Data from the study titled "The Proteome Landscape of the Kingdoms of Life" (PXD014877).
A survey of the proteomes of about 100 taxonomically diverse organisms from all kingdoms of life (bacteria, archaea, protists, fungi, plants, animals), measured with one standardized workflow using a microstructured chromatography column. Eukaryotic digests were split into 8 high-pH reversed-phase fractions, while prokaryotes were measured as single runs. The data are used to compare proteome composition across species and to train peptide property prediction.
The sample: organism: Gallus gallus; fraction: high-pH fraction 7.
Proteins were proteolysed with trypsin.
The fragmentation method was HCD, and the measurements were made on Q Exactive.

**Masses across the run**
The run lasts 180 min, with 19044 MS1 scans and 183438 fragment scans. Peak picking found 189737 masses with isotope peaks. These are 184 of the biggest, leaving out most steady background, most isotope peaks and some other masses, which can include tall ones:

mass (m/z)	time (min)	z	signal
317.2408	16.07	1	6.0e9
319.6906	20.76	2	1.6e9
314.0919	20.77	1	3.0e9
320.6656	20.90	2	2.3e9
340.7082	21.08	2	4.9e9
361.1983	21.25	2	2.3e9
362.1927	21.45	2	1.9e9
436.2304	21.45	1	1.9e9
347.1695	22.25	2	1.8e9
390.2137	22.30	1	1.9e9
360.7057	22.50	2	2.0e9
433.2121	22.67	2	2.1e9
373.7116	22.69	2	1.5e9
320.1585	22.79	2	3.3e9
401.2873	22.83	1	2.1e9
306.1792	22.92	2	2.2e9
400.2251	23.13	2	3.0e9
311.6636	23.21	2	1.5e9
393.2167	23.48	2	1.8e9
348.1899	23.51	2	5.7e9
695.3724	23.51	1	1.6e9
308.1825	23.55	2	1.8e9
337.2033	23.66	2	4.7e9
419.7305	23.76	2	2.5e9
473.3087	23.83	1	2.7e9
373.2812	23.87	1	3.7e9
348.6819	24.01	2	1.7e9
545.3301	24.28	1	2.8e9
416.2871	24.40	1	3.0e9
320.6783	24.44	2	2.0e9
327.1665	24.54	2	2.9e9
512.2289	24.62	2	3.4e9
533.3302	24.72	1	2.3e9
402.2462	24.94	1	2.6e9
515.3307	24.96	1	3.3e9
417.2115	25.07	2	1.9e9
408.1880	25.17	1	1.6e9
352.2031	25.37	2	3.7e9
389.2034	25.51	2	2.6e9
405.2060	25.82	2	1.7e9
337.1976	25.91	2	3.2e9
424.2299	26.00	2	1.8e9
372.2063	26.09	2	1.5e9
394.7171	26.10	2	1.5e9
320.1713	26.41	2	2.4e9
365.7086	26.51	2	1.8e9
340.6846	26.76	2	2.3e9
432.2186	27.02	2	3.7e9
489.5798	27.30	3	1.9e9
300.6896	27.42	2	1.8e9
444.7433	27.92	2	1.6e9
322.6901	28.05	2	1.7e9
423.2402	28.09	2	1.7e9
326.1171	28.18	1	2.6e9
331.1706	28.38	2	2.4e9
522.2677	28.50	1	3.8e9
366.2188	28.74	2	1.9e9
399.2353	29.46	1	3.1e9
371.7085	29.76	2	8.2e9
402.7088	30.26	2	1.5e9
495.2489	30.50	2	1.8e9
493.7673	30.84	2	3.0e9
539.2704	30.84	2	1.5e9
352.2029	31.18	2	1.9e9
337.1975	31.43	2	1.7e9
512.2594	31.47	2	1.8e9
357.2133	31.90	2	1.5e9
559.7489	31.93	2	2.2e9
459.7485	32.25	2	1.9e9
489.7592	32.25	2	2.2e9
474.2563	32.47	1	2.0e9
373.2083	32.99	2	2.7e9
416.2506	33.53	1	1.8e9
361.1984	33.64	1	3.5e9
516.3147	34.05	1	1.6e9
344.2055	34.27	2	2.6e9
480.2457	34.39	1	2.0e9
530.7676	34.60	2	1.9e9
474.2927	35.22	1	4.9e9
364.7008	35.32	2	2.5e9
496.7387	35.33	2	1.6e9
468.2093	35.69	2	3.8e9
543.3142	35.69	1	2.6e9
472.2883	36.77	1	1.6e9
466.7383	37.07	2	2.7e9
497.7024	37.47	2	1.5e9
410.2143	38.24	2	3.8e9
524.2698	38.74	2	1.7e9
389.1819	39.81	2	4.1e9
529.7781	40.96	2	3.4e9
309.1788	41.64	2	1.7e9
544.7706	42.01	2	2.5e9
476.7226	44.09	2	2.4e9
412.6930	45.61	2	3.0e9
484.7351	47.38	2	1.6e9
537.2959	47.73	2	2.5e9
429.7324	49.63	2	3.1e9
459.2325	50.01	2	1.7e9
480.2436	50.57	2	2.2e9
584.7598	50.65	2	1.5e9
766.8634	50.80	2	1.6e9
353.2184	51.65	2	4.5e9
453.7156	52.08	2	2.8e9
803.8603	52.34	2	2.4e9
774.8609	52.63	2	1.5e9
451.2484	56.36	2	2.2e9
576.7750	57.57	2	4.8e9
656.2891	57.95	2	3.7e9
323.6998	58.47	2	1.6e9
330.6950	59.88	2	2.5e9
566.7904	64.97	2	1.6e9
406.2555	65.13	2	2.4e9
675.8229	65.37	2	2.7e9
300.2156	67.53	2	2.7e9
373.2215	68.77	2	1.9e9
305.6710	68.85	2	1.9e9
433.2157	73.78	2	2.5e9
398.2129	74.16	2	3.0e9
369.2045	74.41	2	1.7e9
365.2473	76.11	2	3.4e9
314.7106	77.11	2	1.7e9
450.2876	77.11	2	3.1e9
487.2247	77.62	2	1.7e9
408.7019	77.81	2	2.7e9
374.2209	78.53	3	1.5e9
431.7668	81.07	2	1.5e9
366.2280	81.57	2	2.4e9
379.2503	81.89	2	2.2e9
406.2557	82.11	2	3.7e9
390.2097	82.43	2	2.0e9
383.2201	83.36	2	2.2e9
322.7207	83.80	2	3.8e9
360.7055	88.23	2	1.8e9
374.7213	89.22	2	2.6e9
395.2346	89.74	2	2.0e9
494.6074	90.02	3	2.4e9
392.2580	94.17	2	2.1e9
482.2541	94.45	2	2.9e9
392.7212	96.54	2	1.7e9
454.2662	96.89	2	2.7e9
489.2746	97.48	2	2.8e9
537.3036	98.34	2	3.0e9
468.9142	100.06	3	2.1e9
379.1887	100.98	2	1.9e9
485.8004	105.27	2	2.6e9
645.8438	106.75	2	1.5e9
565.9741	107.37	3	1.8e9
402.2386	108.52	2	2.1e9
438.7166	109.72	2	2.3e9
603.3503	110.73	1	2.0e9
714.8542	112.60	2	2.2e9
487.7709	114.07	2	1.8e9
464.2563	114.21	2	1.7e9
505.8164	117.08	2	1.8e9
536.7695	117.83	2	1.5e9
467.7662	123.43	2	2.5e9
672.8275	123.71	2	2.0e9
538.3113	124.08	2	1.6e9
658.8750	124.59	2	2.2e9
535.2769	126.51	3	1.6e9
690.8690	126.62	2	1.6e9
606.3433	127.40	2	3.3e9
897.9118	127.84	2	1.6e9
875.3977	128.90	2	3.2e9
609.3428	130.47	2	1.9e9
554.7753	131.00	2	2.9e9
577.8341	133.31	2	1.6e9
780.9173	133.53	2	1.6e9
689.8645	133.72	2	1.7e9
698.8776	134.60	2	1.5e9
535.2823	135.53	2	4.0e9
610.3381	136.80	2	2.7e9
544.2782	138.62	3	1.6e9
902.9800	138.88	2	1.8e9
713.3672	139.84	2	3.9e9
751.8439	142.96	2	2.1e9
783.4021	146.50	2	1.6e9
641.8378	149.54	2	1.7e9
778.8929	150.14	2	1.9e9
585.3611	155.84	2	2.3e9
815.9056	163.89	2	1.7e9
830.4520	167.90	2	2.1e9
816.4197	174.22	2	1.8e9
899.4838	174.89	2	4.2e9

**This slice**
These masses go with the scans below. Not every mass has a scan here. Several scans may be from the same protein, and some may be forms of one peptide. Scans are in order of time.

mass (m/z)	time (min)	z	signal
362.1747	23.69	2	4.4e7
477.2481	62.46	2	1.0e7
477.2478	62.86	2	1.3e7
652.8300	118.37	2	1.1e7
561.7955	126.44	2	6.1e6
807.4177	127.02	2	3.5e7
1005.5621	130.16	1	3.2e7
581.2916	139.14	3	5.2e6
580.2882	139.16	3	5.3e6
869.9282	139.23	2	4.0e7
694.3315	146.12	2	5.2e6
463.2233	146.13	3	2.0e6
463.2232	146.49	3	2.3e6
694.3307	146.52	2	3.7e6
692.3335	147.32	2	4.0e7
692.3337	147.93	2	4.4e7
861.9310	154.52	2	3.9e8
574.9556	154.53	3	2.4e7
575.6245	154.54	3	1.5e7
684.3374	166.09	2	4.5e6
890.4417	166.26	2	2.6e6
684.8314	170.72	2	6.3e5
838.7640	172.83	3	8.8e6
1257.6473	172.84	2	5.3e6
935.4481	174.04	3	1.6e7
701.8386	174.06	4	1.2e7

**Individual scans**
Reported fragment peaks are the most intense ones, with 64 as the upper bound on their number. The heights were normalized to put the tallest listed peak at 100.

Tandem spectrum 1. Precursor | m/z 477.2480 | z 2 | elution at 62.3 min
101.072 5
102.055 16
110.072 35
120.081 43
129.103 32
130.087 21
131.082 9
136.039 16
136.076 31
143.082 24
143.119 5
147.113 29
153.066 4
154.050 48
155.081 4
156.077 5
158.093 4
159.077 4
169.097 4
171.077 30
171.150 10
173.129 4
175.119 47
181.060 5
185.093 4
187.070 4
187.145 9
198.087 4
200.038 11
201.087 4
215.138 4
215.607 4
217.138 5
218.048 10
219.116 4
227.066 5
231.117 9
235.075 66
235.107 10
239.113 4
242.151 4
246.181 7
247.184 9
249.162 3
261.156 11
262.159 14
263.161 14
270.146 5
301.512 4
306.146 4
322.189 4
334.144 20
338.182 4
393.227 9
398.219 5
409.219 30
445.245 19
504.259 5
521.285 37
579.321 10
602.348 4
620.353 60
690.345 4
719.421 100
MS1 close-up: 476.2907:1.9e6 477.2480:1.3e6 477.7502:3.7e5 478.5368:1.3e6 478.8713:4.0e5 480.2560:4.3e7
Putative IDs:
- SM[Oxidation]VVQAFR (prob. 99%)
Protein: Asparagine--tRNA ligase, cytoplasmic (NARS, A0A8V0Y952)
Fragment assignments: 175.119 [y1 +R], 322.189 [y2 +F], 393.227 [y3 +A], 521.285 [y4 +Q], 620.353 [y5 +V], 719.421 [y6 +V], 235.075 [b2 +SM[Oxidation]], 334.144 [b3 +V], 158.093 [y1-NH3], 504.259 [y4-NH3], 171.077 [b2-CH4SO], 270.146 [b3-CH4SO], 306.146 [a3], 219.116 [int(AF)], 101.072 [Q immonium], 120.081 [F immonium]

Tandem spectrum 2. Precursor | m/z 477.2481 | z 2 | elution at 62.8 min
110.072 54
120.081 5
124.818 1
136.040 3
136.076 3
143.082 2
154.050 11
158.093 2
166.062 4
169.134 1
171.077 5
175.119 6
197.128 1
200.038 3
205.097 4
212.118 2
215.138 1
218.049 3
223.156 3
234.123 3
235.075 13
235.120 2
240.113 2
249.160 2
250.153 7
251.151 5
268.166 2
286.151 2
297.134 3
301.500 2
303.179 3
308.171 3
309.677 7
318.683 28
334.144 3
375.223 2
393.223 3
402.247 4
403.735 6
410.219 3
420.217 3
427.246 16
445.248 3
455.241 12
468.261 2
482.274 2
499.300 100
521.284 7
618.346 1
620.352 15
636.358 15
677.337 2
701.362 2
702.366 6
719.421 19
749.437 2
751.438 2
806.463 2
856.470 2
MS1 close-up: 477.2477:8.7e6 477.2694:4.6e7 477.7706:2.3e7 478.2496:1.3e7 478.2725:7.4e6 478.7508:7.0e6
The same precursor as scan 1. The peaks in common include that scan's b2, b3, y1, y3, y4, y5 and y6.
Putative IDs:
- SM[Oxidation]VVQAFR (prob. 99%)
Protein: Asparagine--tRNA ligase, cytoplasmic (NARS, A0A8V0Y952)
Fragment assignments: 175.119 [y1 +R], 393.223 [y3 +AF], 521.284 [y4 +Q], 620.352 [y5 +V], 719.421 [y6 +V], 235.075 [b2 +SM[Oxidation]], 334.144 [b3 +V], 158.093 [y1-NH3], 171.077 [b2-CH4SO], 445.248 [parent-CH4SO²⁺], 120.081 [F immonium]
Looks chimeric with: FGIHPVAGR/2 at m/z 477.27, with 205.097 [b2], 303.179 [y3], 402.247 [y4], 455.241 [b4], 499.300 [y5], 636.358 [y6], 806.463 [y8]

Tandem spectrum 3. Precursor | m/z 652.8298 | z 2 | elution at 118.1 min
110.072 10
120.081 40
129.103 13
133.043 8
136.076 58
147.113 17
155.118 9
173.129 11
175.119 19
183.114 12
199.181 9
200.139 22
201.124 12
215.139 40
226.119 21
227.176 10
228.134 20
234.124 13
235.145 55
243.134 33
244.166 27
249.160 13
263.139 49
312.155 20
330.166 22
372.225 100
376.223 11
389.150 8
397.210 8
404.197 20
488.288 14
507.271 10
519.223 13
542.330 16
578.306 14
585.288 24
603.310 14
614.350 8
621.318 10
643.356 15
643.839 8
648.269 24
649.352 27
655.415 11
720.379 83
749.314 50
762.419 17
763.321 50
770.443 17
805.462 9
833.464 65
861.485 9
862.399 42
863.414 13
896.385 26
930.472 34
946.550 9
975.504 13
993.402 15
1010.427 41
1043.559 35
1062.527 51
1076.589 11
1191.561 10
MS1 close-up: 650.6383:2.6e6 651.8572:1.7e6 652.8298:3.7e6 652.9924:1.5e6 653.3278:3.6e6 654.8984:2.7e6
Putative IDs:
- LESLVC[Carbamidomethyl]DVVDR (prob. 99%)
Protein: Asparagine--tRNA ligase, cytoplasmic (NARS, A0A8V0Y952)
Fragment assignments: 175.119 [y1 +R], 488.288 [y4 +VVD], 603.310 [y5 +D], 1062.527 [y9], 1191.561 [y10 +E], 243.134 [b2 +LE], 330.166 [b3 +S], 312.155 [b3-H2O], 215.139 [a2], 133.043 [C(cam) immonium]
Looks chimeric with: VQAHAAAALINFTEDC[Carbamidomethyl]PK/3 at m/z 652.66, with 147.113 [y1], 228.134 [b2], 244.166 [y2], 404.197 [y3], 507.271 [b5], 519.223 [y4], 578.306 [b6], 648.269 [y5], 720.379 [b8], 749.314 [y6], 833.464 [b9], 896.385 [y7], 946.550 [b10], 1010.427 [y8]

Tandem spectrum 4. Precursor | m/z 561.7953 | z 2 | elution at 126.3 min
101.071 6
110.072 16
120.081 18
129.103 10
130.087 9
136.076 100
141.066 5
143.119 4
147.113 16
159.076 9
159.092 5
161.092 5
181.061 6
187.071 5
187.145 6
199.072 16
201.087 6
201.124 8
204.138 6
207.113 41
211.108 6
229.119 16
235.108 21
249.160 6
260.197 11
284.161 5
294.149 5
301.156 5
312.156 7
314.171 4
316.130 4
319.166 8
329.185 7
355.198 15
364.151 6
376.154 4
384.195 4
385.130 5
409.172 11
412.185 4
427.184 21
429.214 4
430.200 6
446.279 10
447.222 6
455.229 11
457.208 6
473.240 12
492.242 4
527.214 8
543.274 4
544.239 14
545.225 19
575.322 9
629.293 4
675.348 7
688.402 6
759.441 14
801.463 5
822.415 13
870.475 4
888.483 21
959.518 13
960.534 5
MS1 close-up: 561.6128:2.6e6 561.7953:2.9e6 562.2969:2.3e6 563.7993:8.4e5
Putative IDs:
- YAEAIEWLK (prob. 99%)
Protein: Asparagine--tRNA ligase, cytoplasmic (NARS, A0A8V0Y952)
Fragment assignments: 147.113 [y1 +K], 260.197 [y2 +L], 446.279 [y3 +W], 575.322 [y4 +E], 688.402 [y5 +I], 759.441 [y6 +A], 888.483 [y7 +E], 959.518 [y8 +A], 235.108 [b2 +YA], 364.151 [b3 +E], 129.103 [y1-H2O], 130.087 [y1-NH3], 870.475 [y7-H2O], 207.113 [a2], 201.087 [int(AE)], 314.171 [int(EAI)], 316.130 [int(EW)], 429.214 [int(IEW)], 136.076 [Y immonium], 159.092 [W immonium]

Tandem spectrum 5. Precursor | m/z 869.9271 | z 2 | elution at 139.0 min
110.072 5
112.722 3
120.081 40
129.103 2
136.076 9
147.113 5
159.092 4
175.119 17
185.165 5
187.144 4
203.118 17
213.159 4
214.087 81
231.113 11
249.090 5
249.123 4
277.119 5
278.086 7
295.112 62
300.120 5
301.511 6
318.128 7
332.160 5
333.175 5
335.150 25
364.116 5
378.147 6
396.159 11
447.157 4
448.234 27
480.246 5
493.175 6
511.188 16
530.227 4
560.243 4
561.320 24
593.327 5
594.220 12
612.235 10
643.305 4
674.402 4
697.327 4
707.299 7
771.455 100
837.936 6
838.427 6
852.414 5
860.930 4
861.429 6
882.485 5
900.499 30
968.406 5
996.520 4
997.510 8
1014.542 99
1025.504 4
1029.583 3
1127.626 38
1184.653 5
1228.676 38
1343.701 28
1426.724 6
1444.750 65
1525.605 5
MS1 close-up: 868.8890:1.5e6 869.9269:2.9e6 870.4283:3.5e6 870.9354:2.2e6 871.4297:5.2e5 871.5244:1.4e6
Putative IDs:
- FM[Oxidation]TDTINEPILLC[Carbamidomethyl]R (prob. 99%)
Protein: Asparagine--tRNA ligase, cytoplasmic (NARS, A0A8V0Y952)
Fragment assignments: 175.119 [y1 +R], 335.150 [y2 +C[Carbamidomethyl]], 448.234 [y3 +L], 561.320 [y4 +L], 674.402 [y5 +I], 771.455 [y6 +P], 900.499 [y7 +E], 1014.542 [y8 +N], 1127.626 [y9 +I], 1228.676 [y10 +T], 1343.701 [y11 +D], 1444.750 [y12 +T], 295.112 [b2 +FM[Oxidation]], 396.159 [b3 +T], 511.188 [b4 +D], 612.235 [b5 +T], 968.406 [b8 +INE], 882.485 [y7-H2O], 997.510 [y8-NH3], 231.113 [b2-CH4SO], 332.160 [b3-CH4SO], 378.147 [b3-H2O], 493.175 [b4-H2O], 594.220 [b5-H2O], 837.936 [parent-CH4SO²⁺], 860.930 [parent-H2O²⁺], 249.090 [int(M[Oxidation]T)], 300.120 [int(TDT-H2O)], 318.128 [int(TDT)], 364.116 [int(M[Oxidation]TD)], 120.081 [F immonium], 861.429 [parent-H2O²⁺ isotope]

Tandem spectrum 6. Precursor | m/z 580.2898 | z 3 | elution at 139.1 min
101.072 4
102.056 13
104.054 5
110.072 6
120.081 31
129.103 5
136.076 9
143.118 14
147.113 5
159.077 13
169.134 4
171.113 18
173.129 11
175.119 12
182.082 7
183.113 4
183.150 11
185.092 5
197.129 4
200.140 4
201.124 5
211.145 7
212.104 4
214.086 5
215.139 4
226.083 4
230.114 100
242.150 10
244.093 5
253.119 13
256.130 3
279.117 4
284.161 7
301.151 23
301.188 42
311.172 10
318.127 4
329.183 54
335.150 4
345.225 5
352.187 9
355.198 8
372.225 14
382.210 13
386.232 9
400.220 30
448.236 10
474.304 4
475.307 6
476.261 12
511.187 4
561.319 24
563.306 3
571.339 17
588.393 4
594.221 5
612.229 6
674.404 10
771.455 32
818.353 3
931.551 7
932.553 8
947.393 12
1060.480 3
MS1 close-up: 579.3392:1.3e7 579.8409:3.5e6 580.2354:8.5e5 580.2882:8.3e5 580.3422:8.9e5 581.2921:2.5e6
Same neutral mass as scan 5, in a different charge state and at about the same time. Shared peaks include scan 5's b4, b5, y1, y2, y3, y4, y5 and y6.
Putative IDs:
- FM[Oxidation]TDTINEPILLC[Carbamidomethyl]R (prob. 99%)
Protein: Asparagine--tRNA ligase, cytoplasmic (NARS, A0A8V0Y952)
Fragment assignments: 175.119 [y1 +R], 335.150 [y2 +C[Carbamidomethyl]], 448.236 [y3 +L], 561.319 [y4 +L], 674.404 [y5 +I], 771.455 [y6 +P], 386.232 [y6²⁺], 511.187 [b4], 612.229 [b5 +T], 318.127 [y2-NH3], 594.221 [b5-H2O], 311.172 [int(TIN-H2O)], 329.183 [int(TIN)], 102.056 [E immonium], 104.054 [M immonium], 120.081 [F immonium]

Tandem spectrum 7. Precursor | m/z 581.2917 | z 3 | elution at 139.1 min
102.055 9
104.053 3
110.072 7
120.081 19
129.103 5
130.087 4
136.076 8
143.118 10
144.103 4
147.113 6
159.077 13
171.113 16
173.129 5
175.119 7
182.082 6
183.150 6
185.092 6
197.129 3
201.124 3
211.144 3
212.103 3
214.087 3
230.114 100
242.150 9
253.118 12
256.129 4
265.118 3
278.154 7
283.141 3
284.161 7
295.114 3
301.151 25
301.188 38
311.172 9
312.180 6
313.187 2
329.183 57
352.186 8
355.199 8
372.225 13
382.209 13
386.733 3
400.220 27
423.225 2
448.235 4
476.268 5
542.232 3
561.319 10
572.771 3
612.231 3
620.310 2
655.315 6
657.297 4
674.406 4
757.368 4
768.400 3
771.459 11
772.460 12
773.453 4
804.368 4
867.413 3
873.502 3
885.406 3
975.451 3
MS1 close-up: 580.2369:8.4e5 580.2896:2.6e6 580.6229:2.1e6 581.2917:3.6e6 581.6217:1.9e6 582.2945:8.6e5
Putative IDs:
- FM[Oxidation]TDTINEPILLC[Carbamidomethyl]R at M+3 (prob. 80%)
- anything else (prob. 20%)
Protein: Asparagine--tRNA ligase, cytoplasmic (NARS, A0A8V0Y952), if the peptide is right
Fragment assignments: 175.119 [y1 +R], 448.235 [y3 +LC[Carbamidomethyl]], 561.319 [y4 +L], 674.406 [y5 +I], 771.459 [y6 +P], 295.114 [b2 +FM[Oxidation]], 612.231 [b5 +TDT], 102.055 [E immonium], 104.053 [M immonium], 120.081 [F immonium], 772.460 [y6 isotope]

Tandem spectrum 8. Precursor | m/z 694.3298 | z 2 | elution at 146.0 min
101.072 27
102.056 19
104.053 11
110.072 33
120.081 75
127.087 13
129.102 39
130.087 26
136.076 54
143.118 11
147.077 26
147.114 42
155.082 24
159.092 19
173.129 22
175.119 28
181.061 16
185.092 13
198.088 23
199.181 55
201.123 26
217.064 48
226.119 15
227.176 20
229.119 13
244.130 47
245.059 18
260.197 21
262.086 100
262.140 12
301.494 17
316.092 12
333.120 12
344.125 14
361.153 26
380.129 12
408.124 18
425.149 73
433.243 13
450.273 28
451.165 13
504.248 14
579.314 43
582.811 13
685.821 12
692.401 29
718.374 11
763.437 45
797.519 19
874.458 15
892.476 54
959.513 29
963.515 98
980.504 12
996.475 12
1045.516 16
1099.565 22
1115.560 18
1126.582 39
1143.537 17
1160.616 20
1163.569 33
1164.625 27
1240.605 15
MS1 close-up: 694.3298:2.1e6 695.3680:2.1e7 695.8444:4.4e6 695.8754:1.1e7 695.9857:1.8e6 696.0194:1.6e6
Putative IDs:
- M[Oxidation]NYAEAIEW[Trp->Kynurenin]LK (prob. 90%)
Protein: Asparagine--tRNA ligase, cytoplasmic (NARS, A0A8V0Y952)
Fragment assignments: 147.114 [y1 +K], 260.197 [y2 +L], 450.273 [y3 +W[Trp->Kynurenin]], 579.314 [y4 +E], 692.401 [y5 +I], 763.437 [y6 +A], 892.476 [y7 +E], 963.515 [y8 +A], 1126.582 [y9 +Y], 262.086 [b2 +M[Oxidation]N], 425.149 [b3 +Y], 129.102 [y1-H2O], 130.087 [y1-NH3], 433.243 [y3-NH3], 874.458 [y7-H2O], 198.088 [b2-CH4SO], 245.059 [b2-NH3], 361.153 [b3-CH4SO], 408.124 [b3-NH3], 685.821 [parent-NH3²⁺], 504.248 [int(AIEW[Trp->Kynurenin])], 102.056 [E immonium], 104.053 [M immonium], 136.076 [Y immonium], 159.092 [W immonium]

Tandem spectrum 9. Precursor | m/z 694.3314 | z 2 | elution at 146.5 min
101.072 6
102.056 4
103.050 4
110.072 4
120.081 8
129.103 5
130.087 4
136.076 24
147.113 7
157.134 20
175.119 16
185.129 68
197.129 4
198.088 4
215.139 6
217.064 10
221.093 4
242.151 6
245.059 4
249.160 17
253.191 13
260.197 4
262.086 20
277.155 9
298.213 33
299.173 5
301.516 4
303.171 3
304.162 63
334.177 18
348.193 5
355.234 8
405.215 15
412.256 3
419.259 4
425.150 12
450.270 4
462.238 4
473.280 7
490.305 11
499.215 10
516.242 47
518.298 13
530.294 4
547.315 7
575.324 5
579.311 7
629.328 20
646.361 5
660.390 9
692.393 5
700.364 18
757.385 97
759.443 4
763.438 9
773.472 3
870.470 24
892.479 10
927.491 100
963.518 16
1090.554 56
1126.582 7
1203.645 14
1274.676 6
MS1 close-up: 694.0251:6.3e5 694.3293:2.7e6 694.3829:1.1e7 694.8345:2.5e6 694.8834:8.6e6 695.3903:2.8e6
Putative IDs:
- M[Oxidation]NYAEAIEW[Trp->Kynurenin]LK (prob. 40%)
- anything else (prob. 60%)
Protein: Asparagine--tRNA ligase, cytoplasmic (NARS, A0A8V0Y952), if the peptide is right
Fragment assignments: 147.113 [y1 +K], 260.197 [y2 +L], 450.270 [y3 +W[Trp->Kynurenin]], 579.311 [y4 +E], 692.393 [y5 +I], 763.438 [y6 +A], 892.479 [y7 +E], 963.518 [y8 +A], 1126.582 [y9 +Y], 262.086 [b2 +M[Oxidation]N], 425.150 [b3 +Y], 129.103 [y1-H2O], 130.087 [y1-NH3], 198.088 [b2-CH4SO], 245.059 [b2-NH3], 102.056 [E immonium], 136.076 [Y immonium]

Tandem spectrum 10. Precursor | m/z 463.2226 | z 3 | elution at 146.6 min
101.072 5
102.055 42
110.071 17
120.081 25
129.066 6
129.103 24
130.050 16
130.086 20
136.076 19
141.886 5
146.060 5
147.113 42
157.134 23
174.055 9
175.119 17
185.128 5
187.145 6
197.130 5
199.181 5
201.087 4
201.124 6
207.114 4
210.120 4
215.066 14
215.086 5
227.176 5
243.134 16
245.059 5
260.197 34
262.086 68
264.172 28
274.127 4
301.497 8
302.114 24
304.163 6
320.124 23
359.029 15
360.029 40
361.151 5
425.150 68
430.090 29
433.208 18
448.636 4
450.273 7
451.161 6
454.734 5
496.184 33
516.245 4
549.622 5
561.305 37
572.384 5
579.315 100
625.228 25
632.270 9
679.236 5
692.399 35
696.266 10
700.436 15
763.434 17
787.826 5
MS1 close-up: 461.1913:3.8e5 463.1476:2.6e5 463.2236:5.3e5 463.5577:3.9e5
Same neutral mass as scan 8, in a different charge state. The peaks in common include that scan's b2, b3, y1, y2, y3, y4, y5 and y6.
Putative IDs:
- M[Oxidation]NYAEAIEW[Trp->Kynurenin]LK (prob. 90%)
Protein: Asparagine--tRNA ligase, cytoplasmic (NARS, A0A8V0Y952)
Fragment assignments: 147.113 [y1 +K], 260.197 [y2 +L], 450.273 [y3 +W[Trp->Kynurenin]], 579.315 [y4 +E], 692.399 [y5 +I], 763.434 [y6 +A], 262.086 [b2 +M[Oxidation]N], 425.150 [b3 +Y], 496.184 [b4 +A], 625.228 [b5 +E], 696.266 [b6 +A], 129.103 [y1-H2O], 130.086 [y1-NH3], 561.305 [y4-H2O], 245.059 [b2-NH3], 361.151 [b3-CH4SO], 632.270 [b6-CH4SO], 679.236 [b6-NH3], 157.134 [int(AI-CO)], 185.128 [int(AI)], 201.087 [int(AE)], 243.134 [int(IE)], 302.114 [int(EW[Trp->Kynurenin]-H2O)], 320.124 [int(EW[Trp->Kynurenin])], 433.208 [int(IEW[Trp->Kynurenin])], 102.055 [E immonium], 136.076 [Y immonium]

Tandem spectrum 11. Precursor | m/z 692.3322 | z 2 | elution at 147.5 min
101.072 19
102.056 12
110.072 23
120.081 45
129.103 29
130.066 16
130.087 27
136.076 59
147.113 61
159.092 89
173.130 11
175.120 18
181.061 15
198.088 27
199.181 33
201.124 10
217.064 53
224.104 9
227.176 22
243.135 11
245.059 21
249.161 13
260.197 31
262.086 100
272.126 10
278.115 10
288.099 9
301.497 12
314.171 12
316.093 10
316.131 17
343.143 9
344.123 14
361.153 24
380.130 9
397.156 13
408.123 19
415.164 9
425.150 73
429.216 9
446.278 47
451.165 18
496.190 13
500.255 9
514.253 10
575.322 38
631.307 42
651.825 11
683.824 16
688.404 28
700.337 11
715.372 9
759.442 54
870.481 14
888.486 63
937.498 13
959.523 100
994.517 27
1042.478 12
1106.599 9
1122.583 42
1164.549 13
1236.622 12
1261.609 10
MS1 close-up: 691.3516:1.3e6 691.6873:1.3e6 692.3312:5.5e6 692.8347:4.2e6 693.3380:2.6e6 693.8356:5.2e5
Against scan 8, this peptide measures about 4.00 Da lighter. Shared peaks include scan 8's b2, b3, y1 and y2. Moved by the same mass: scan 8's y3 to 446.278, y4 to 575.322, y5 to 688.404, y6 to 759.442, y7 to 888.486.
Putative IDs:
- M[Oxidation]NYAEAIEWLK (prob. 99%)
Protein: Asparagine--tRNA ligase, cytoplasmic (NARS, A0A8V0Y952)
Fragment assignments: 147.113 [y1 +K], 260.197 [y2 +L], 446.278 [y3 +W], 575.322 [y4 +E], 688.404 [y5 +I], 759.442 [y6 +A], 888.486 [y7 +E], 959.523 [y8 +A], 1122.583 [y9 +Y], 1236.622 [y10 +N], 262.086 [b2 +M[Oxidation]N], 425.150 [b3 +Y], 496.190 [b4 +A], 129.103 [y1-H2O], 130.087 [y1-NH3], 870.481 [y7-H2O], 198.088 [b2-CH4SO], 245.059 [b2-NH3], 361.153 [b3-CH4SO], 408.123 [b3-NH3], 397.156 [a3], 683.824 [parent-NH3²⁺], 243.135 [int(IE)], 272.126 [int(AEA)], 278.115 [int(NY)], 314.171 [int(EAI)], 316.131 [int(EW)], 429.216 [int(IEW)], 500.255 [int(AIEW)], 102.056 [E immonium], 136.076 [Y immonium], 159.092 [W immonium]

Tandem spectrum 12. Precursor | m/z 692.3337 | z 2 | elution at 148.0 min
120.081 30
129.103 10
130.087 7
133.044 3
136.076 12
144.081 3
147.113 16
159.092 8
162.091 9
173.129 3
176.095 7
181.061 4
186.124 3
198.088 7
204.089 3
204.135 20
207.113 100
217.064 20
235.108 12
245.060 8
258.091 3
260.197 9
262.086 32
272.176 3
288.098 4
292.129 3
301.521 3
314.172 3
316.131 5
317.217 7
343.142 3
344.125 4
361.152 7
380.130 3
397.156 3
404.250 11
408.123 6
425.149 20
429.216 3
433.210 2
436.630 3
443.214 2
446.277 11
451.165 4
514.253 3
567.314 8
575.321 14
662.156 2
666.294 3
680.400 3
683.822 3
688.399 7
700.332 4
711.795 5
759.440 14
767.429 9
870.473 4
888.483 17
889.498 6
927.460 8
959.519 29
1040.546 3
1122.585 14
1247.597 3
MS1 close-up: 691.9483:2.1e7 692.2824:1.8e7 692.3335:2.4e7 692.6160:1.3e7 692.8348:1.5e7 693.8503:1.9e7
Same precursor as scan 11. Shared peaks include that scan's y2, y3, y4, y5, y6, y7, y8 and y9.
Putative IDs:
- M[Oxidation]NYAEAIEWLK (prob. 99%)
Protein: Asparagine--tRNA ligase, cytoplasmic (NARS, A0A8V0Y952)
Fragment assignments: 147.113 [y1 +K], 260.197 [y2 +L], 446.277 [y3 +W], 575.321 [y4 +E], 688.399 [y5 +I], 759.440 [y6 +A], 888.483 [y7 +E], 959.519 [y8 +A], 1122.585 [y9 +Y], 262.086 [b2 +M[Oxidation]N], 425.149 [b3 +Y], 129.103 [y1-H2O], 130.087 [y1-NH3], 870.473 [y7-H2O], 198.088 [b2-CH4SO], 245.060 [b2-NH3], 361.152 [b3-CH4SO], 408.123 [b3-NH3], 397.156 [a3], 683.822 [parent-NH3²⁺], 314.172 [int(EAI)], 429.216 [int(IEW)], 443.214 [int(EAIE)], 136.076 [Y immonium], 159.092 [W immonium]

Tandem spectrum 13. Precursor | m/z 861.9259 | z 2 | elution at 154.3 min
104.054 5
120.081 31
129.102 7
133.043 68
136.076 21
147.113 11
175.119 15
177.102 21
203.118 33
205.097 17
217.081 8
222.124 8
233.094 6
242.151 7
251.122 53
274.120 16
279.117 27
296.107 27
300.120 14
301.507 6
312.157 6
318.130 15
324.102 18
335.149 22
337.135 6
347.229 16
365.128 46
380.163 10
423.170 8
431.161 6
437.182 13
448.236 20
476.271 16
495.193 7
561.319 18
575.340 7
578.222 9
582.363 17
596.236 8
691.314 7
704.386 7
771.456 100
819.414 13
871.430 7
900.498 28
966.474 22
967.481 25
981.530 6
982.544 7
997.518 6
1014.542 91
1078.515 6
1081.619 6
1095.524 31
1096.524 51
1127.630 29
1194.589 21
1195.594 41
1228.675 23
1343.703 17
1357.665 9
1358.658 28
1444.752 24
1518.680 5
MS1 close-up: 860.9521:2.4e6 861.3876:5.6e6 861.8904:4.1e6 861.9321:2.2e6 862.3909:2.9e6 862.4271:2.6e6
Compared with scan 5, this peptide measures about 16.00 Da lighter. Shared peaks include scan 5's y4, y6, y7, y8, y9, y10, y11 and y12. Moved by the same mass: scan 5's b2 to 279.117, b3 to 380.163, b4 to 495.193, b5 to 596.236.
Putative IDs:
- FMTDTINEPILLC[Carbamidomethyl]R (prob. 90%)
Protein: Asparagine--tRNA ligase, cytoplasmic (NARS, A0A8V0Y952)
Fragment assignments: 175.119 [y1 +R], 335.149 [y2 +C[Carbamidomethyl]], 448.236 [y3 +L], 561.319 [y4 +L], 771.456 [y6 +PI], 900.498 [y7 +E], 1014.542 [y8 +N], 1127.630 [y9 +I], 1228.675 [y10 +T], 1343.703 [y11 +D], 1444.752 [y12 +T], 279.117 [b2 +FM], 380.163 [b3 +T], 495.193 [b4 +D], 596.236 [b5 +T], 997.518 [y8-NH3], 691.314 [b6-H2O], 251.122 [a2], 217.081 [int(TD)], 233.094 [int(MT)], 300.120 [int(TDT-H2O)], 318.130 [int(TDT)], 104.054 [M immonium], 120.081 [F immonium], 133.043 [C(cam) immonium]

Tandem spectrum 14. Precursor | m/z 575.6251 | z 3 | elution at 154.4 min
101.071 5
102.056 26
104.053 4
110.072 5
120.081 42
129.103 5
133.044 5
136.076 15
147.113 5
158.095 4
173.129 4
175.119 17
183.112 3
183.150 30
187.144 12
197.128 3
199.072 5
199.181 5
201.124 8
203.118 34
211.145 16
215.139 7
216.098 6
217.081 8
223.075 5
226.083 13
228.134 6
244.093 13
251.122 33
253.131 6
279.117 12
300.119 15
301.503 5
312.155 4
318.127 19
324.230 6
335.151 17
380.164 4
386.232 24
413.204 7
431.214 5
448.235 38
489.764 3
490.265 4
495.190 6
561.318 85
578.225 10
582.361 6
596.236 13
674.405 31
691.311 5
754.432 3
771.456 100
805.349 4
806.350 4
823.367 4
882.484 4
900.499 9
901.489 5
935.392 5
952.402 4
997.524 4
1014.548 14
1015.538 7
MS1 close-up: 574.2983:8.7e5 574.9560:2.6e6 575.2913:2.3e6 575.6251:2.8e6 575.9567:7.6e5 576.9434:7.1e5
Putative IDs:
- FMTDTINEPILLC[Carbamidomethyl]R at M+2 (prob. 99%)
Protein: Asparagine--tRNA ligase, cytoplasmic (NARS, A0A8V0Y952)
Fragment assignments: 175.119 [y1 +R], 335.151 [y2 +C[Carbamidomethyl]], 448.235 [y3 +L], 561.318 [y4 +L], 674.405 [y5 +I], 771.456 [y6 +P], 386.232 [y6²⁺], 900.499 [y7 +E], 1014.548 [y8 +N], 279.117 [b2 +FM], 380.164 [b3 +T], 495.190 [b4 +D], 596.236 [b5 +T], 823.367 [b7 +IN], 952.402 [b8 +E], 158.095 [y1-NH3], 318.127 [y2-NH3], 754.432 [y6-NH3], 882.484 [y7-H2O], 997.524 [y8-NH3], 578.225 [b5-H2O], 691.311 [b6-H2O], 805.349 [b7-H2O], 251.122 [a2], 183.150 [int(PI-CO)], 187.144 [int(TI-CO)], 197.128 [int(TI-H2O)], 199.072 [int(TD-H2O)], 211.145 [int(PI)], 215.139 [int(TI)], 216.098 [int(NE-CO)], 217.081 [int(TD)], 226.083 [int(NE-H2O)], 228.134 [int(IN)], 244.093 [int(NE)], 324.230 [int(PIL)], 431.214 [int(TDTI)], 102.056 [E immonium], 104.053 [M immonium], 120.081 [F immonium], 133.044 [C(cam) immonium], 806.350 [b7-H2O isotope]

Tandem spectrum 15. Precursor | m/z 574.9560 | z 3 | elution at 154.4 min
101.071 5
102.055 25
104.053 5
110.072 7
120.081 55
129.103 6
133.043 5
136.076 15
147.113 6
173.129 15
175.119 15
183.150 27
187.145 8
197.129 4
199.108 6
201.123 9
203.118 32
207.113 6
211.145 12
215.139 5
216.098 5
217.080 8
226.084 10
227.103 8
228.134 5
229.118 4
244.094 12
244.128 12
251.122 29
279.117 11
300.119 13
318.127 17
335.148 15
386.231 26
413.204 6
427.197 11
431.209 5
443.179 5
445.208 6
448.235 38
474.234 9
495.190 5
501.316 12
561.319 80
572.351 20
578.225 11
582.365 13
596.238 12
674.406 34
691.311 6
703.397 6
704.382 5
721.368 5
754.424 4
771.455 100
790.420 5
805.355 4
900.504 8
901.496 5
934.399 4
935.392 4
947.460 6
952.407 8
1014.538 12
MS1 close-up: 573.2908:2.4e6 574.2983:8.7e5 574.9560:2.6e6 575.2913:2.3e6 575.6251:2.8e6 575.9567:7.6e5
The same neutral mass as scan 13, at another charge and at about the same time. Shared peaks include that scan's b5, y1, y2, y3, y4, y6, y7 and y8.
Putative IDs:
- FMTDTINEPILLC[Carbamidomethyl]R (prob. 99%)
Protein: Asparagine--tRNA ligase, cytoplasmic (NARS, A0A8V0Y952)
Fragment assignments: 175.119 [y1 +R], 335.148 [y2 +C[Carbamidomethyl]], 448.235 [y3 +L], 561.319 [y4 +L], 674.406 [y5 +I], 771.455 [y6 +P], 386.231 [y6²⁺], 900.504 [y7 +E], 1014.538 [y8 +N], 279.117 [b2 +FM], 495.190 [b4 +TD], 596.238 [b5 +T], 952.407 [b8 +INE], 318.127 [y2-NH3], 431.209 [y3-NH3], 754.424 [y6-NH3], 578.225 [b5-H2O], 691.311 [b6-H2O], 805.355 [b7-H2O], 934.399 [b8-H2O], 935.392 [b8-NH3], 251.122 [a2], 183.150 [int(PI-CO)], 187.145 [int(TI-CO)], 197.129 [int(TI-H2O)], 199.108 [int(EP-CO)], 211.145 [int(PI)], 215.139 [int(TI)], 216.098 [int(NE-CO)], 226.084 [int(NE-H2O)], 227.103 [int(EP)], 228.134 [int(IN)], 244.094 [int(NE)], 102.055 [E immonium], 104.053 [M immonium], 120.081 [F immonium], 133.043 [C(cam) immonium]

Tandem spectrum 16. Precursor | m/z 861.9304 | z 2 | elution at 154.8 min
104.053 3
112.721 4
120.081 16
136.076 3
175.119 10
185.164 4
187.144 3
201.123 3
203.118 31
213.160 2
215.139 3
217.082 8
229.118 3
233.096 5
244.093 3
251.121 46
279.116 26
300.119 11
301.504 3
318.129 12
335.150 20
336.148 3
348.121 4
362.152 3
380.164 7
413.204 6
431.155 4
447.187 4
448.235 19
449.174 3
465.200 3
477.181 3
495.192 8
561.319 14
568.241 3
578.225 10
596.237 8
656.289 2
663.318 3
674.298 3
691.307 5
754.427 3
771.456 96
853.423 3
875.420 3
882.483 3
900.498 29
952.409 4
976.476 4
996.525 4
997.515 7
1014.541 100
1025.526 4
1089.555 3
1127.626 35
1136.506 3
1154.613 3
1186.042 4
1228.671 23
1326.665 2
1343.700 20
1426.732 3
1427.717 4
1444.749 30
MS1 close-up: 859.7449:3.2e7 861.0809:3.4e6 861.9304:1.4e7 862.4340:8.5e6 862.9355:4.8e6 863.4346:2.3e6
Same neutral mass as scan 15, in a different charge state and at about the same time. Recurring here: scan 15's b8, y1, y2, y3, y4, y6, y7 and y8.
Putative IDs:
- FMTDTINEPILLC[Carbamidomethyl]R (prob. 99%)
Protein: Asparagine--tRNA ligase, cytoplasmic (NARS, A0A8V0Y952)
Fragment assignments: 175.119 [y1 +R], 335.150 [y2 +C[Carbamidomethyl]], 448.235 [y3 +L], 561.319 [y4 +L], 771.456 [y6 +PI], 900.498 [y7 +E], 1014.541 [y8 +N], 1127.626 [y9 +I], 1228.671 [y10 +T], 1343.700 [y11 +D], 1444.749 [y12 +T], 279.116 [b2 +FM], 380.164 [b3 +T], 495.192 [b4 +D], 596.237 [b5 +T], 952.409 [b8 +INE], 754.427 [y6-NH3], 882.483 [y7-H2O], 996.525 [y8-H2O], 997.515 [y8-NH3], 1326.665 [y11-NH3], 1426.732 [y12-H2O], 1427.717 [y12-NH3], 362.152 [b3-H2O], 477.181 [b4-H2O], 578.225 [b5-H2O], 691.307 [b6-H2O], 251.121 [a2], 568.241 [a5], 853.423 [parent-NH3²⁺], 187.144 [int(TI-CO)], 215.139 [int(TI)], 217.082 [int(TD)], 233.096 [int(MT)], 244.093 [int(NE)], 300.119 [int(TDT-H2O)], 318.129 [int(TDT)], 348.121 [int(MTD)], 449.174 [int(MTDT)], 104.053 [M immonium], 120.081 [F immonium]

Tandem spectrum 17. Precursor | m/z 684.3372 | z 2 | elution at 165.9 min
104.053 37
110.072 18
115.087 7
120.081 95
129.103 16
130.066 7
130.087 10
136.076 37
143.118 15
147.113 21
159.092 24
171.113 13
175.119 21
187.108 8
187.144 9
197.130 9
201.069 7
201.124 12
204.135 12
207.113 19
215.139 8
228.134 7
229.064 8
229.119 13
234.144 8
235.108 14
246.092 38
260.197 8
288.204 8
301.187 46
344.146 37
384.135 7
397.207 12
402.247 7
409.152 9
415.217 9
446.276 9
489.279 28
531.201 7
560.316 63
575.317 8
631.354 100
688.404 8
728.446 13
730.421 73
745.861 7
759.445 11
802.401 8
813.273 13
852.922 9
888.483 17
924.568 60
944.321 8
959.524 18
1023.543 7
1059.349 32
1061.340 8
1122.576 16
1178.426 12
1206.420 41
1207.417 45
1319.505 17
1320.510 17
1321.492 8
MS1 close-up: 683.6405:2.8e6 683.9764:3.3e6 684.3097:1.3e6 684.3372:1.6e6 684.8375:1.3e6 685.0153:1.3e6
Compared with scan 11, the neutral mass is about 15.99 Da lighter. Shared peaks include that scan's y2, y3, y4, y5, y6, y7, y8 and y9. Shifted by that mass: scan 11's b2 to 246.092, b3 to 409.152.
Putative IDs:
- MNYAEAIEWLK (prob. 99%)
Protein: Asparagine--tRNA ligase, cytoplasmic (NARS, A0A8V0Y952)
Fragment assignments: 147.113 [y1 +K], 260.197 [y2 +L], 446.276 [y3 +W], 575.317 [y4 +E], 688.404 [y5 +I], 759.445 [y6 +A], 888.483 [y7 +E], 959.524 [y8 +A], 1122.576 [y9 +Y], 246.092 [b2 +MN], 409.152 [b3 +Y], 129.103 [y1-H2O], 130.087 [y1-NH3], 229.064 [b2-NH3], 104.053 [M immonium], 136.076 [Y immonium], 159.092 [W immonium]

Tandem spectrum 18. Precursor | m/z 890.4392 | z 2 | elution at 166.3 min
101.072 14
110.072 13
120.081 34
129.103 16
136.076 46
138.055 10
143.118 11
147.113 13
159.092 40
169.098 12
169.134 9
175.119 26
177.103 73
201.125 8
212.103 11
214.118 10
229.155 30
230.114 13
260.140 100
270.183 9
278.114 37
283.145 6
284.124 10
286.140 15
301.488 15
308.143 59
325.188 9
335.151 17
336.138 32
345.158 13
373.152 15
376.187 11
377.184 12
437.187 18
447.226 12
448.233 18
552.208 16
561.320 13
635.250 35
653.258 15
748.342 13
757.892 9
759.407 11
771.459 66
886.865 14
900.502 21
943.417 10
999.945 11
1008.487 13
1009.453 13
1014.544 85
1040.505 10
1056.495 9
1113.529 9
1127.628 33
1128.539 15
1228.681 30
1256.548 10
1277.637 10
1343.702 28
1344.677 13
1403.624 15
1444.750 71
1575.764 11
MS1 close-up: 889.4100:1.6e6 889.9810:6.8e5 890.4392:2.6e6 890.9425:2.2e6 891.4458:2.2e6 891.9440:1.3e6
Compared with scan 16, this peptide measures about 57.02 Da heavier. Shared peaks include that scan's y4, y6, y7, y8, y9, y10, y11 and y12. Moved by the same mass: that scan's b2 to 336.138, b3 to 437.187, b5 to 653.258.
Putative IDs:
- [Carbamidomethyl]-FMTDTINEPILLC[Carbamidomethyl]R (prob. 60%)
- FM[Carbamidomethyl]TDTINEPILLC[Carbamidomethyl]R (prob. 10%)
- anything else (prob. 30%)
Protein: Asparagine--tRNA ligase, cytoplasmic (NARS, A0A8V0Y952), if the peptide is right
Fragment assignments for the leading candidate: 175.119 [y1 +R], 335.151 [y2 +C[Carbamidomethyl]], 448.233 [y3 +L], 561.320 [y4 +L], 771.459 [y6 +PI], 900.502 [y7 +E], 1014.544 [y8 +N], 1127.628 [y9 +I], 1228.681 [y10 +T], 1343.702 [y11 +D], 1444.750 [y12 +T], 336.138 [b2 +[Carbamidomethyl]-FM], 437.187 [b3 +T], 653.258 [b5 +DT], 635.250 [b5-H2O], 748.342 [b6-H2O], 177.103 [a1], 308.143 [a2], 120.081 [F immonium]

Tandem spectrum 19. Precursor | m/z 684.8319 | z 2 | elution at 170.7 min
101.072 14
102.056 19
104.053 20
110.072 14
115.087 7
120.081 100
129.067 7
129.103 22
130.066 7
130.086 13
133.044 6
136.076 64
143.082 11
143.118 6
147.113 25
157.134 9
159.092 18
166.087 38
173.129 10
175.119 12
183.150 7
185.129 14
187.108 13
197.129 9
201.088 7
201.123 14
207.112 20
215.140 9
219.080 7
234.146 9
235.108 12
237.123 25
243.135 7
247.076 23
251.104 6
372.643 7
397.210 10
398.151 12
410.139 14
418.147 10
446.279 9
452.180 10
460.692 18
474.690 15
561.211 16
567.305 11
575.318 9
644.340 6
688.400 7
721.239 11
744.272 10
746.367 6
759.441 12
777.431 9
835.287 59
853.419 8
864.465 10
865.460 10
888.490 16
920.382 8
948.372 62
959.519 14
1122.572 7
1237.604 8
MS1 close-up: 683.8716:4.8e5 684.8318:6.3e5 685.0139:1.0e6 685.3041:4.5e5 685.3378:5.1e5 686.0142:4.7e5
Against scan 17, the neutral mass is about 0.99 Da heavier. The peaks in common include that scan's y1, y3, y4, y5, y6, y7, y8 and y9. Shifted by that mass: scan 17's b2 to 247.076, b3 to 410.139.
Putative IDs:
- MN[Deamidated]YAEAIEWLK (prob. 99%)
Protein: Asparagine--tRNA ligase, cytoplasmic (NARS, A0A8V0Y952)
Fragment assignments: 147.113 [y1 +K], 446.279 [y3 +WL], 575.318 [y4 +E], 688.400 [y5 +I], 759.441 [y6 +A], 888.490 [y7 +E], 959.519 [y8 +A], 1122.572 [y9 +Y], 1237.604 [y10 +N[Deamidated]], 247.076 [b2 +MN[Deamidated]], 410.139 [b3 +Y], 129.103 [y1-H2O], 130.086 [y1-NH3], 219.080 [a2], 102.056 [E immonium], 104.053 [M immonium], 136.076 [Y immonium], 159.092 [W immonium]

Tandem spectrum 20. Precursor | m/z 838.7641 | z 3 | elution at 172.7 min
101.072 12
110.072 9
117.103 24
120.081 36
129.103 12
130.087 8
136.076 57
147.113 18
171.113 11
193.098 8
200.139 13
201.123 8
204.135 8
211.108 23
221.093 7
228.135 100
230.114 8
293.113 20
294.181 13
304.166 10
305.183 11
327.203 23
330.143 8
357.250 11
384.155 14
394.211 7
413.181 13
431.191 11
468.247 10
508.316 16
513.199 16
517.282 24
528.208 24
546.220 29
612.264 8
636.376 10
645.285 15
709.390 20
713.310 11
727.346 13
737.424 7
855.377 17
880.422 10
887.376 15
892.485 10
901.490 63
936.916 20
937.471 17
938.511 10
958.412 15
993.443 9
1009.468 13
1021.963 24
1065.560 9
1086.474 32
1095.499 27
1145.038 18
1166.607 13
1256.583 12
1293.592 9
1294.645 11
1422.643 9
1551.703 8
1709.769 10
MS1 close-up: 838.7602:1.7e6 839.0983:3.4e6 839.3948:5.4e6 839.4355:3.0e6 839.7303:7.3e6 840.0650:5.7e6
Putative IDs:
- GYYEVTPPTLVQTQVEGGSTLFK (prob. 99%)
Protein: Asparagine--tRNA ligase, cytoplasmic (NARS, A0A8V0Y952)
Fragment assignments: 147.113 [y1 +K], 294.181 [y2 +F], 204.135 [y3²⁺ +L], 508.316 [y4 +T], 709.390 [y7 +GGS], 1065.560 [y10 +QVE], 1166.607 [y11 +T], 901.490 [y17²⁺], 221.093 [b2 +GY], 384.155 [b3 +Y], 513.199 [b4 +E], 612.264 [b5 +V], 713.310 [b6 +T], 129.103 [y1-H2O], 130.087 [y1-NH3], 892.485 [y17-H2O²⁺], 193.098 [a2], 636.376 [int(PPTLVQ)], 101.072 [Q immonium], 120.081 [F immonium], 136.076 [Y immonium]

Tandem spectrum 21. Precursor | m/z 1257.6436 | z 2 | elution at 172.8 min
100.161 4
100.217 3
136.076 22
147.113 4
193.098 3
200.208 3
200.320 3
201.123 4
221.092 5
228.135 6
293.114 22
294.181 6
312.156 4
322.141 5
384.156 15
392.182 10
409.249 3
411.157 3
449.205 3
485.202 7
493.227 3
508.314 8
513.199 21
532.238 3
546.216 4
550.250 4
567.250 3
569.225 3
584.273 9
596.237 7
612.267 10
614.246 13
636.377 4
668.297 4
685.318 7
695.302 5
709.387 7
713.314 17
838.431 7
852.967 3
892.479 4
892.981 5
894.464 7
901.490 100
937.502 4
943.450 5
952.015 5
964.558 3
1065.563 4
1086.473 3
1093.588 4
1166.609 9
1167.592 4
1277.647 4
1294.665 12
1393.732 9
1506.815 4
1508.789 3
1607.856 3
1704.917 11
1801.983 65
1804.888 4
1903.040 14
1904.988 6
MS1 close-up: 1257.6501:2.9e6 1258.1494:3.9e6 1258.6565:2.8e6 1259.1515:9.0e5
The same neutral mass as scan 20, in a different charge state and at about the same time. The peaks in common include scan 20's b6, y1, y2, y4, y7, y10, y11 and y17²⁺.
Putative IDs:
- GYYEVTPPTLVQTQVEGGSTLFK (prob. 99%)
Protein: Asparagine--tRNA ligase, cytoplasmic (NARS, A0A8V0Y952)
Fragment assignments: 147.113 [y1 +K], 294.181 [y2 +F], 508.314 [y4 +TL], 709.387 [y7 +GGS], 838.431 [y8 +E], 937.502 [y9 +V], 1065.563 [y10 +Q], 1166.609 [y11 +T], 1294.665 [y12 +Q], 1393.732 [y13 +V], 1506.815 [y14 +L], 1607.856 [y15 +T], 1704.917 [y16 +P], 852.967 [y16²⁺], 1801.983 [y17 +P], 901.490 [y17²⁺], 1903.040 [y18 +T], 952.015 [y18²⁺], 221.092 [b2 +GY], 384.156 [b3 +Y], 513.199 [b4 +E], 612.267 [b5 +V], 713.314 [b6 +T], 1277.647 [y12-NH3], 892.479 [y17-H2O²⁺], 892.981 [y17-NH3²⁺], 695.302 [b6-H2O], 193.098 [a2], 485.202 [a4], 584.273 [a5], 685.318 [a6], 201.123 [int(VT)], 228.135 [int(VQ)], 293.114 [int(YE)], 392.182 [int(YEV)], 493.227 [int(YEVT)], 636.377 [int(PPTLVQ)], 136.076 [Y immonium]

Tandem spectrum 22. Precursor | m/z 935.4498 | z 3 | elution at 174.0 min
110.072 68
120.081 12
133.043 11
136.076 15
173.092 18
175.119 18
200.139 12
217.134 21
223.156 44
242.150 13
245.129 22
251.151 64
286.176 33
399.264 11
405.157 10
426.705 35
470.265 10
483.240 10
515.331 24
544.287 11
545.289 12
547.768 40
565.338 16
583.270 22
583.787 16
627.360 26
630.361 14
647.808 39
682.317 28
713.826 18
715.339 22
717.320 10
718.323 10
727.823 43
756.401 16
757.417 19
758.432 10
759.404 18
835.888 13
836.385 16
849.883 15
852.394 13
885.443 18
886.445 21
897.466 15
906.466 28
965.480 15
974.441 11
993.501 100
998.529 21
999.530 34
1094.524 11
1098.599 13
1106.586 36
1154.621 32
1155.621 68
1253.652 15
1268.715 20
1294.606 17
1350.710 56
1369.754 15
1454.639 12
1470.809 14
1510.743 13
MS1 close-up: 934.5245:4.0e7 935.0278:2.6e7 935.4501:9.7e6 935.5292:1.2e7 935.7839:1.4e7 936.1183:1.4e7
Putative IDs:
- HLAEYTHIEAEC[Carbamidomethyl]PFISFEDLLNR (prob. 99%)
Protein: Asparagine--tRNA ligase, cytoplasmic (NARS, A0A8V0Y952)
Fragment assignments: 175.119 [y1 +R], 515.331 [y4 +LLN], 630.361 [y5 +D], 759.404 [y6 +E], 906.466 [y7 +F], 993.501 [y8 +S], 1106.586 [y9 +I], 1253.652 [y10 +F], 1350.710 [y11 +P], 1510.743 [y12 +C[Carbamidomethyl]], 251.151 [b2 +HL], 715.339 [b6], 852.394 [b7 +H], 426.705 [b7²⁺], 965.480 [b8 +I], 1094.524 [b9 +E], 547.768 [b9²⁺], 1294.606 [b11 +AE], 647.808 [b11²⁺], 1454.639 [b12 +C[Carbamidomethyl]], 727.823 [b12²⁺], 849.883 [b14²⁺ +PF], 545.289 [y9-NH3²⁺], 223.156 [a2], 217.134 [int(PF-CO)], 245.129 [int(PF)], 405.157 [int(C[Carbamidomethyl]PF)], 110.072 [H immonium], 120.081 [F immonium], 133.043 [C(cam) immonium], 136.076 [Y immonium]

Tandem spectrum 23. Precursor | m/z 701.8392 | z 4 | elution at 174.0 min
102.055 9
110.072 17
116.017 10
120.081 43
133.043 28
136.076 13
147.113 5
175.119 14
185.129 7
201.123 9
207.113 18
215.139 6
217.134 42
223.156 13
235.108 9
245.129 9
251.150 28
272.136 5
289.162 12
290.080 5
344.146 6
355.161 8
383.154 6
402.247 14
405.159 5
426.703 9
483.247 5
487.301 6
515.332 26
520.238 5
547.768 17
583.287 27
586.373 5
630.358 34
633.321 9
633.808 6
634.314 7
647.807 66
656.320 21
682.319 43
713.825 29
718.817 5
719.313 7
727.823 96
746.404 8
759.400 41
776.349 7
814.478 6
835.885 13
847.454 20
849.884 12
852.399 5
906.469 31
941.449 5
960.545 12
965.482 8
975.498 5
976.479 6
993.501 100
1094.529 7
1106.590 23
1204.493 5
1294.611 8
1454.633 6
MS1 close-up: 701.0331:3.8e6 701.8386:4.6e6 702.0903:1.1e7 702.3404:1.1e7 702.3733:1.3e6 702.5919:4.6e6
Same neutral mass as scan 22, in a different charge state and at about the same time. The peaks in common include scan 22's b14²⁺, y1, y4, y5, y6, y7, y8 and y9.
Putative IDs:
- HLAEYTHIEAEC[Carbamidomethyl]PFISFEDLLNR (prob. 99%)
Protein: Asparagine--tRNA ligase, cytoplasmic (NARS, A0A8V0Y952)
Fragment assignments: 175.119 [y1 +R], 289.162 [y2 +N], 402.247 [y3 +L], 515.332 [y4 +L], 630.358 [y5 +D], 759.400 [y6 +E], 906.469 [y7 +F], 993.501 [y8 +S], 1106.590 [y9 +I], 251.150 [b2 +HL], 852.399 [b7], 426.703 [b7²⁺], 965.482 [b8 +I], 483.247 [b8²⁺], 1094.529 [b9 +E], 547.768 [b9²⁺], 583.287 [b10²⁺ +A], 1294.611 [b11 +E], 647.807 [b11²⁺], 1454.633 [b12 +C[Carbamidomethyl]], 727.823 [b12²⁺], 776.349 [b13²⁺ +P], 849.884 [b14²⁺ +F], 272.136 [y2-NH3], 975.498 [y8-H2O], 976.479 [y8-NH3], 718.817 [b12-H2O²⁺], 223.156 [a2], 185.129 [int(LA)], 201.123 [int(IS)], 207.113 [int(SF-CO)], 217.134 [int(PF-CO)], 235.108 [int(SF)], 245.129 [int(PF)], 290.080 [int(EC[Carbamidomethyl])], 405.159 [int(C[Carbamidomethyl]PF)], 102.055 [E immonium], 110.072 [H immonium], 120.081 [F immonium], 133.043 [C(cam) immonium], 136.076 [Y immonium], 719.313 [b12-H2O²⁺ isotope]

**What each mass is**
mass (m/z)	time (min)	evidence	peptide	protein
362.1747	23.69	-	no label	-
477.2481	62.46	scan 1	SM[Oxidation]VVQAFR	NARS
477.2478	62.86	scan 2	SM[Oxidation]VVQAFR	NARS
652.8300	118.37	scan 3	LESLVC[Carbamidomethyl]DVVDR	NARS
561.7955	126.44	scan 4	YAEAIEWLK	NARS
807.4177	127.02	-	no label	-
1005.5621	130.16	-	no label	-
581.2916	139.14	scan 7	FM[Oxidation]TDTINEPILLC[Carbamidomethyl]R at M+3 (uncertain)	NARS, if the peptide is right
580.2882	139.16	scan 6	FM[Oxidation]TDTINEPILLC[Carbamidomethyl]R	NARS
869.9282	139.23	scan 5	FM[Oxidation]TDTINEPILLC[Carbamidomethyl]R	NARS
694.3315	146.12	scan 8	M[Oxidation]NYAEAIEW[Trp->Kynurenin]LK	NARS
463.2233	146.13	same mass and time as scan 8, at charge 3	M[Oxidation]NYAEAIEW[Trp->Kynurenin]LK	NARS
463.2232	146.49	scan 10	M[Oxidation]NYAEAIEW[Trp->Kynurenin]LK	NARS
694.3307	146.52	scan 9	M[Oxidation]NYAEAIEW[Trp->Kynurenin]LK (only a guess)	NARS, if the peptide is right
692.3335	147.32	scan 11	M[Oxidation]NYAEAIEWLK	NARS
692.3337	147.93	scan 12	M[Oxidation]NYAEAIEWLK	NARS
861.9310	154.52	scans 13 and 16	FMTDTINEPILLC[Carbamidomethyl]R	NARS
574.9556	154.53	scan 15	FMTDTINEPILLC[Carbamidomethyl]R	NARS
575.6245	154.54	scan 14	FMTDTINEPILLC[Carbamidomethyl]R at M+2	NARS
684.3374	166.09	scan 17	MNYAEAIEWLK	NARS
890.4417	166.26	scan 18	[Carbamidomethyl]-FMTDTINEPILLC[Carbamidomethyl]R (uncertain)	NARS, if the peptide is right
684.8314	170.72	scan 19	MN[Deamidated]YAEAIEWLK	NARS
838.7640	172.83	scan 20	GYYEVTPPTLVQTQVEGGSTLFK	NARS
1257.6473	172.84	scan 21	GYYEVTPPTLVQTQVEGGSTLFK	NARS
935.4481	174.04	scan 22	HLAEYTHIEAEC[Carbamidomethyl]PFISFEDLLNR	NARS
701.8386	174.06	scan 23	HLAEYTHIEAEC[Carbamidomethyl]PFISFEDLLNR	NARS

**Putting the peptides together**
- Scans 1, 2, 3, 4, 5, 6, 8, 10, 11, 12, 13, 14, 15, 16, 17, 19, 20, 21, 22 and 23: 7 peptides of Asparagine--tRNA ligase, cytoplasmic (NARS, A0A8V0Y952). These scans cover residues 263-270, 277-299, 344-377, 404-414 and 439-452 of its 561 residues. Scans 7, 9 and 18 may belong here too.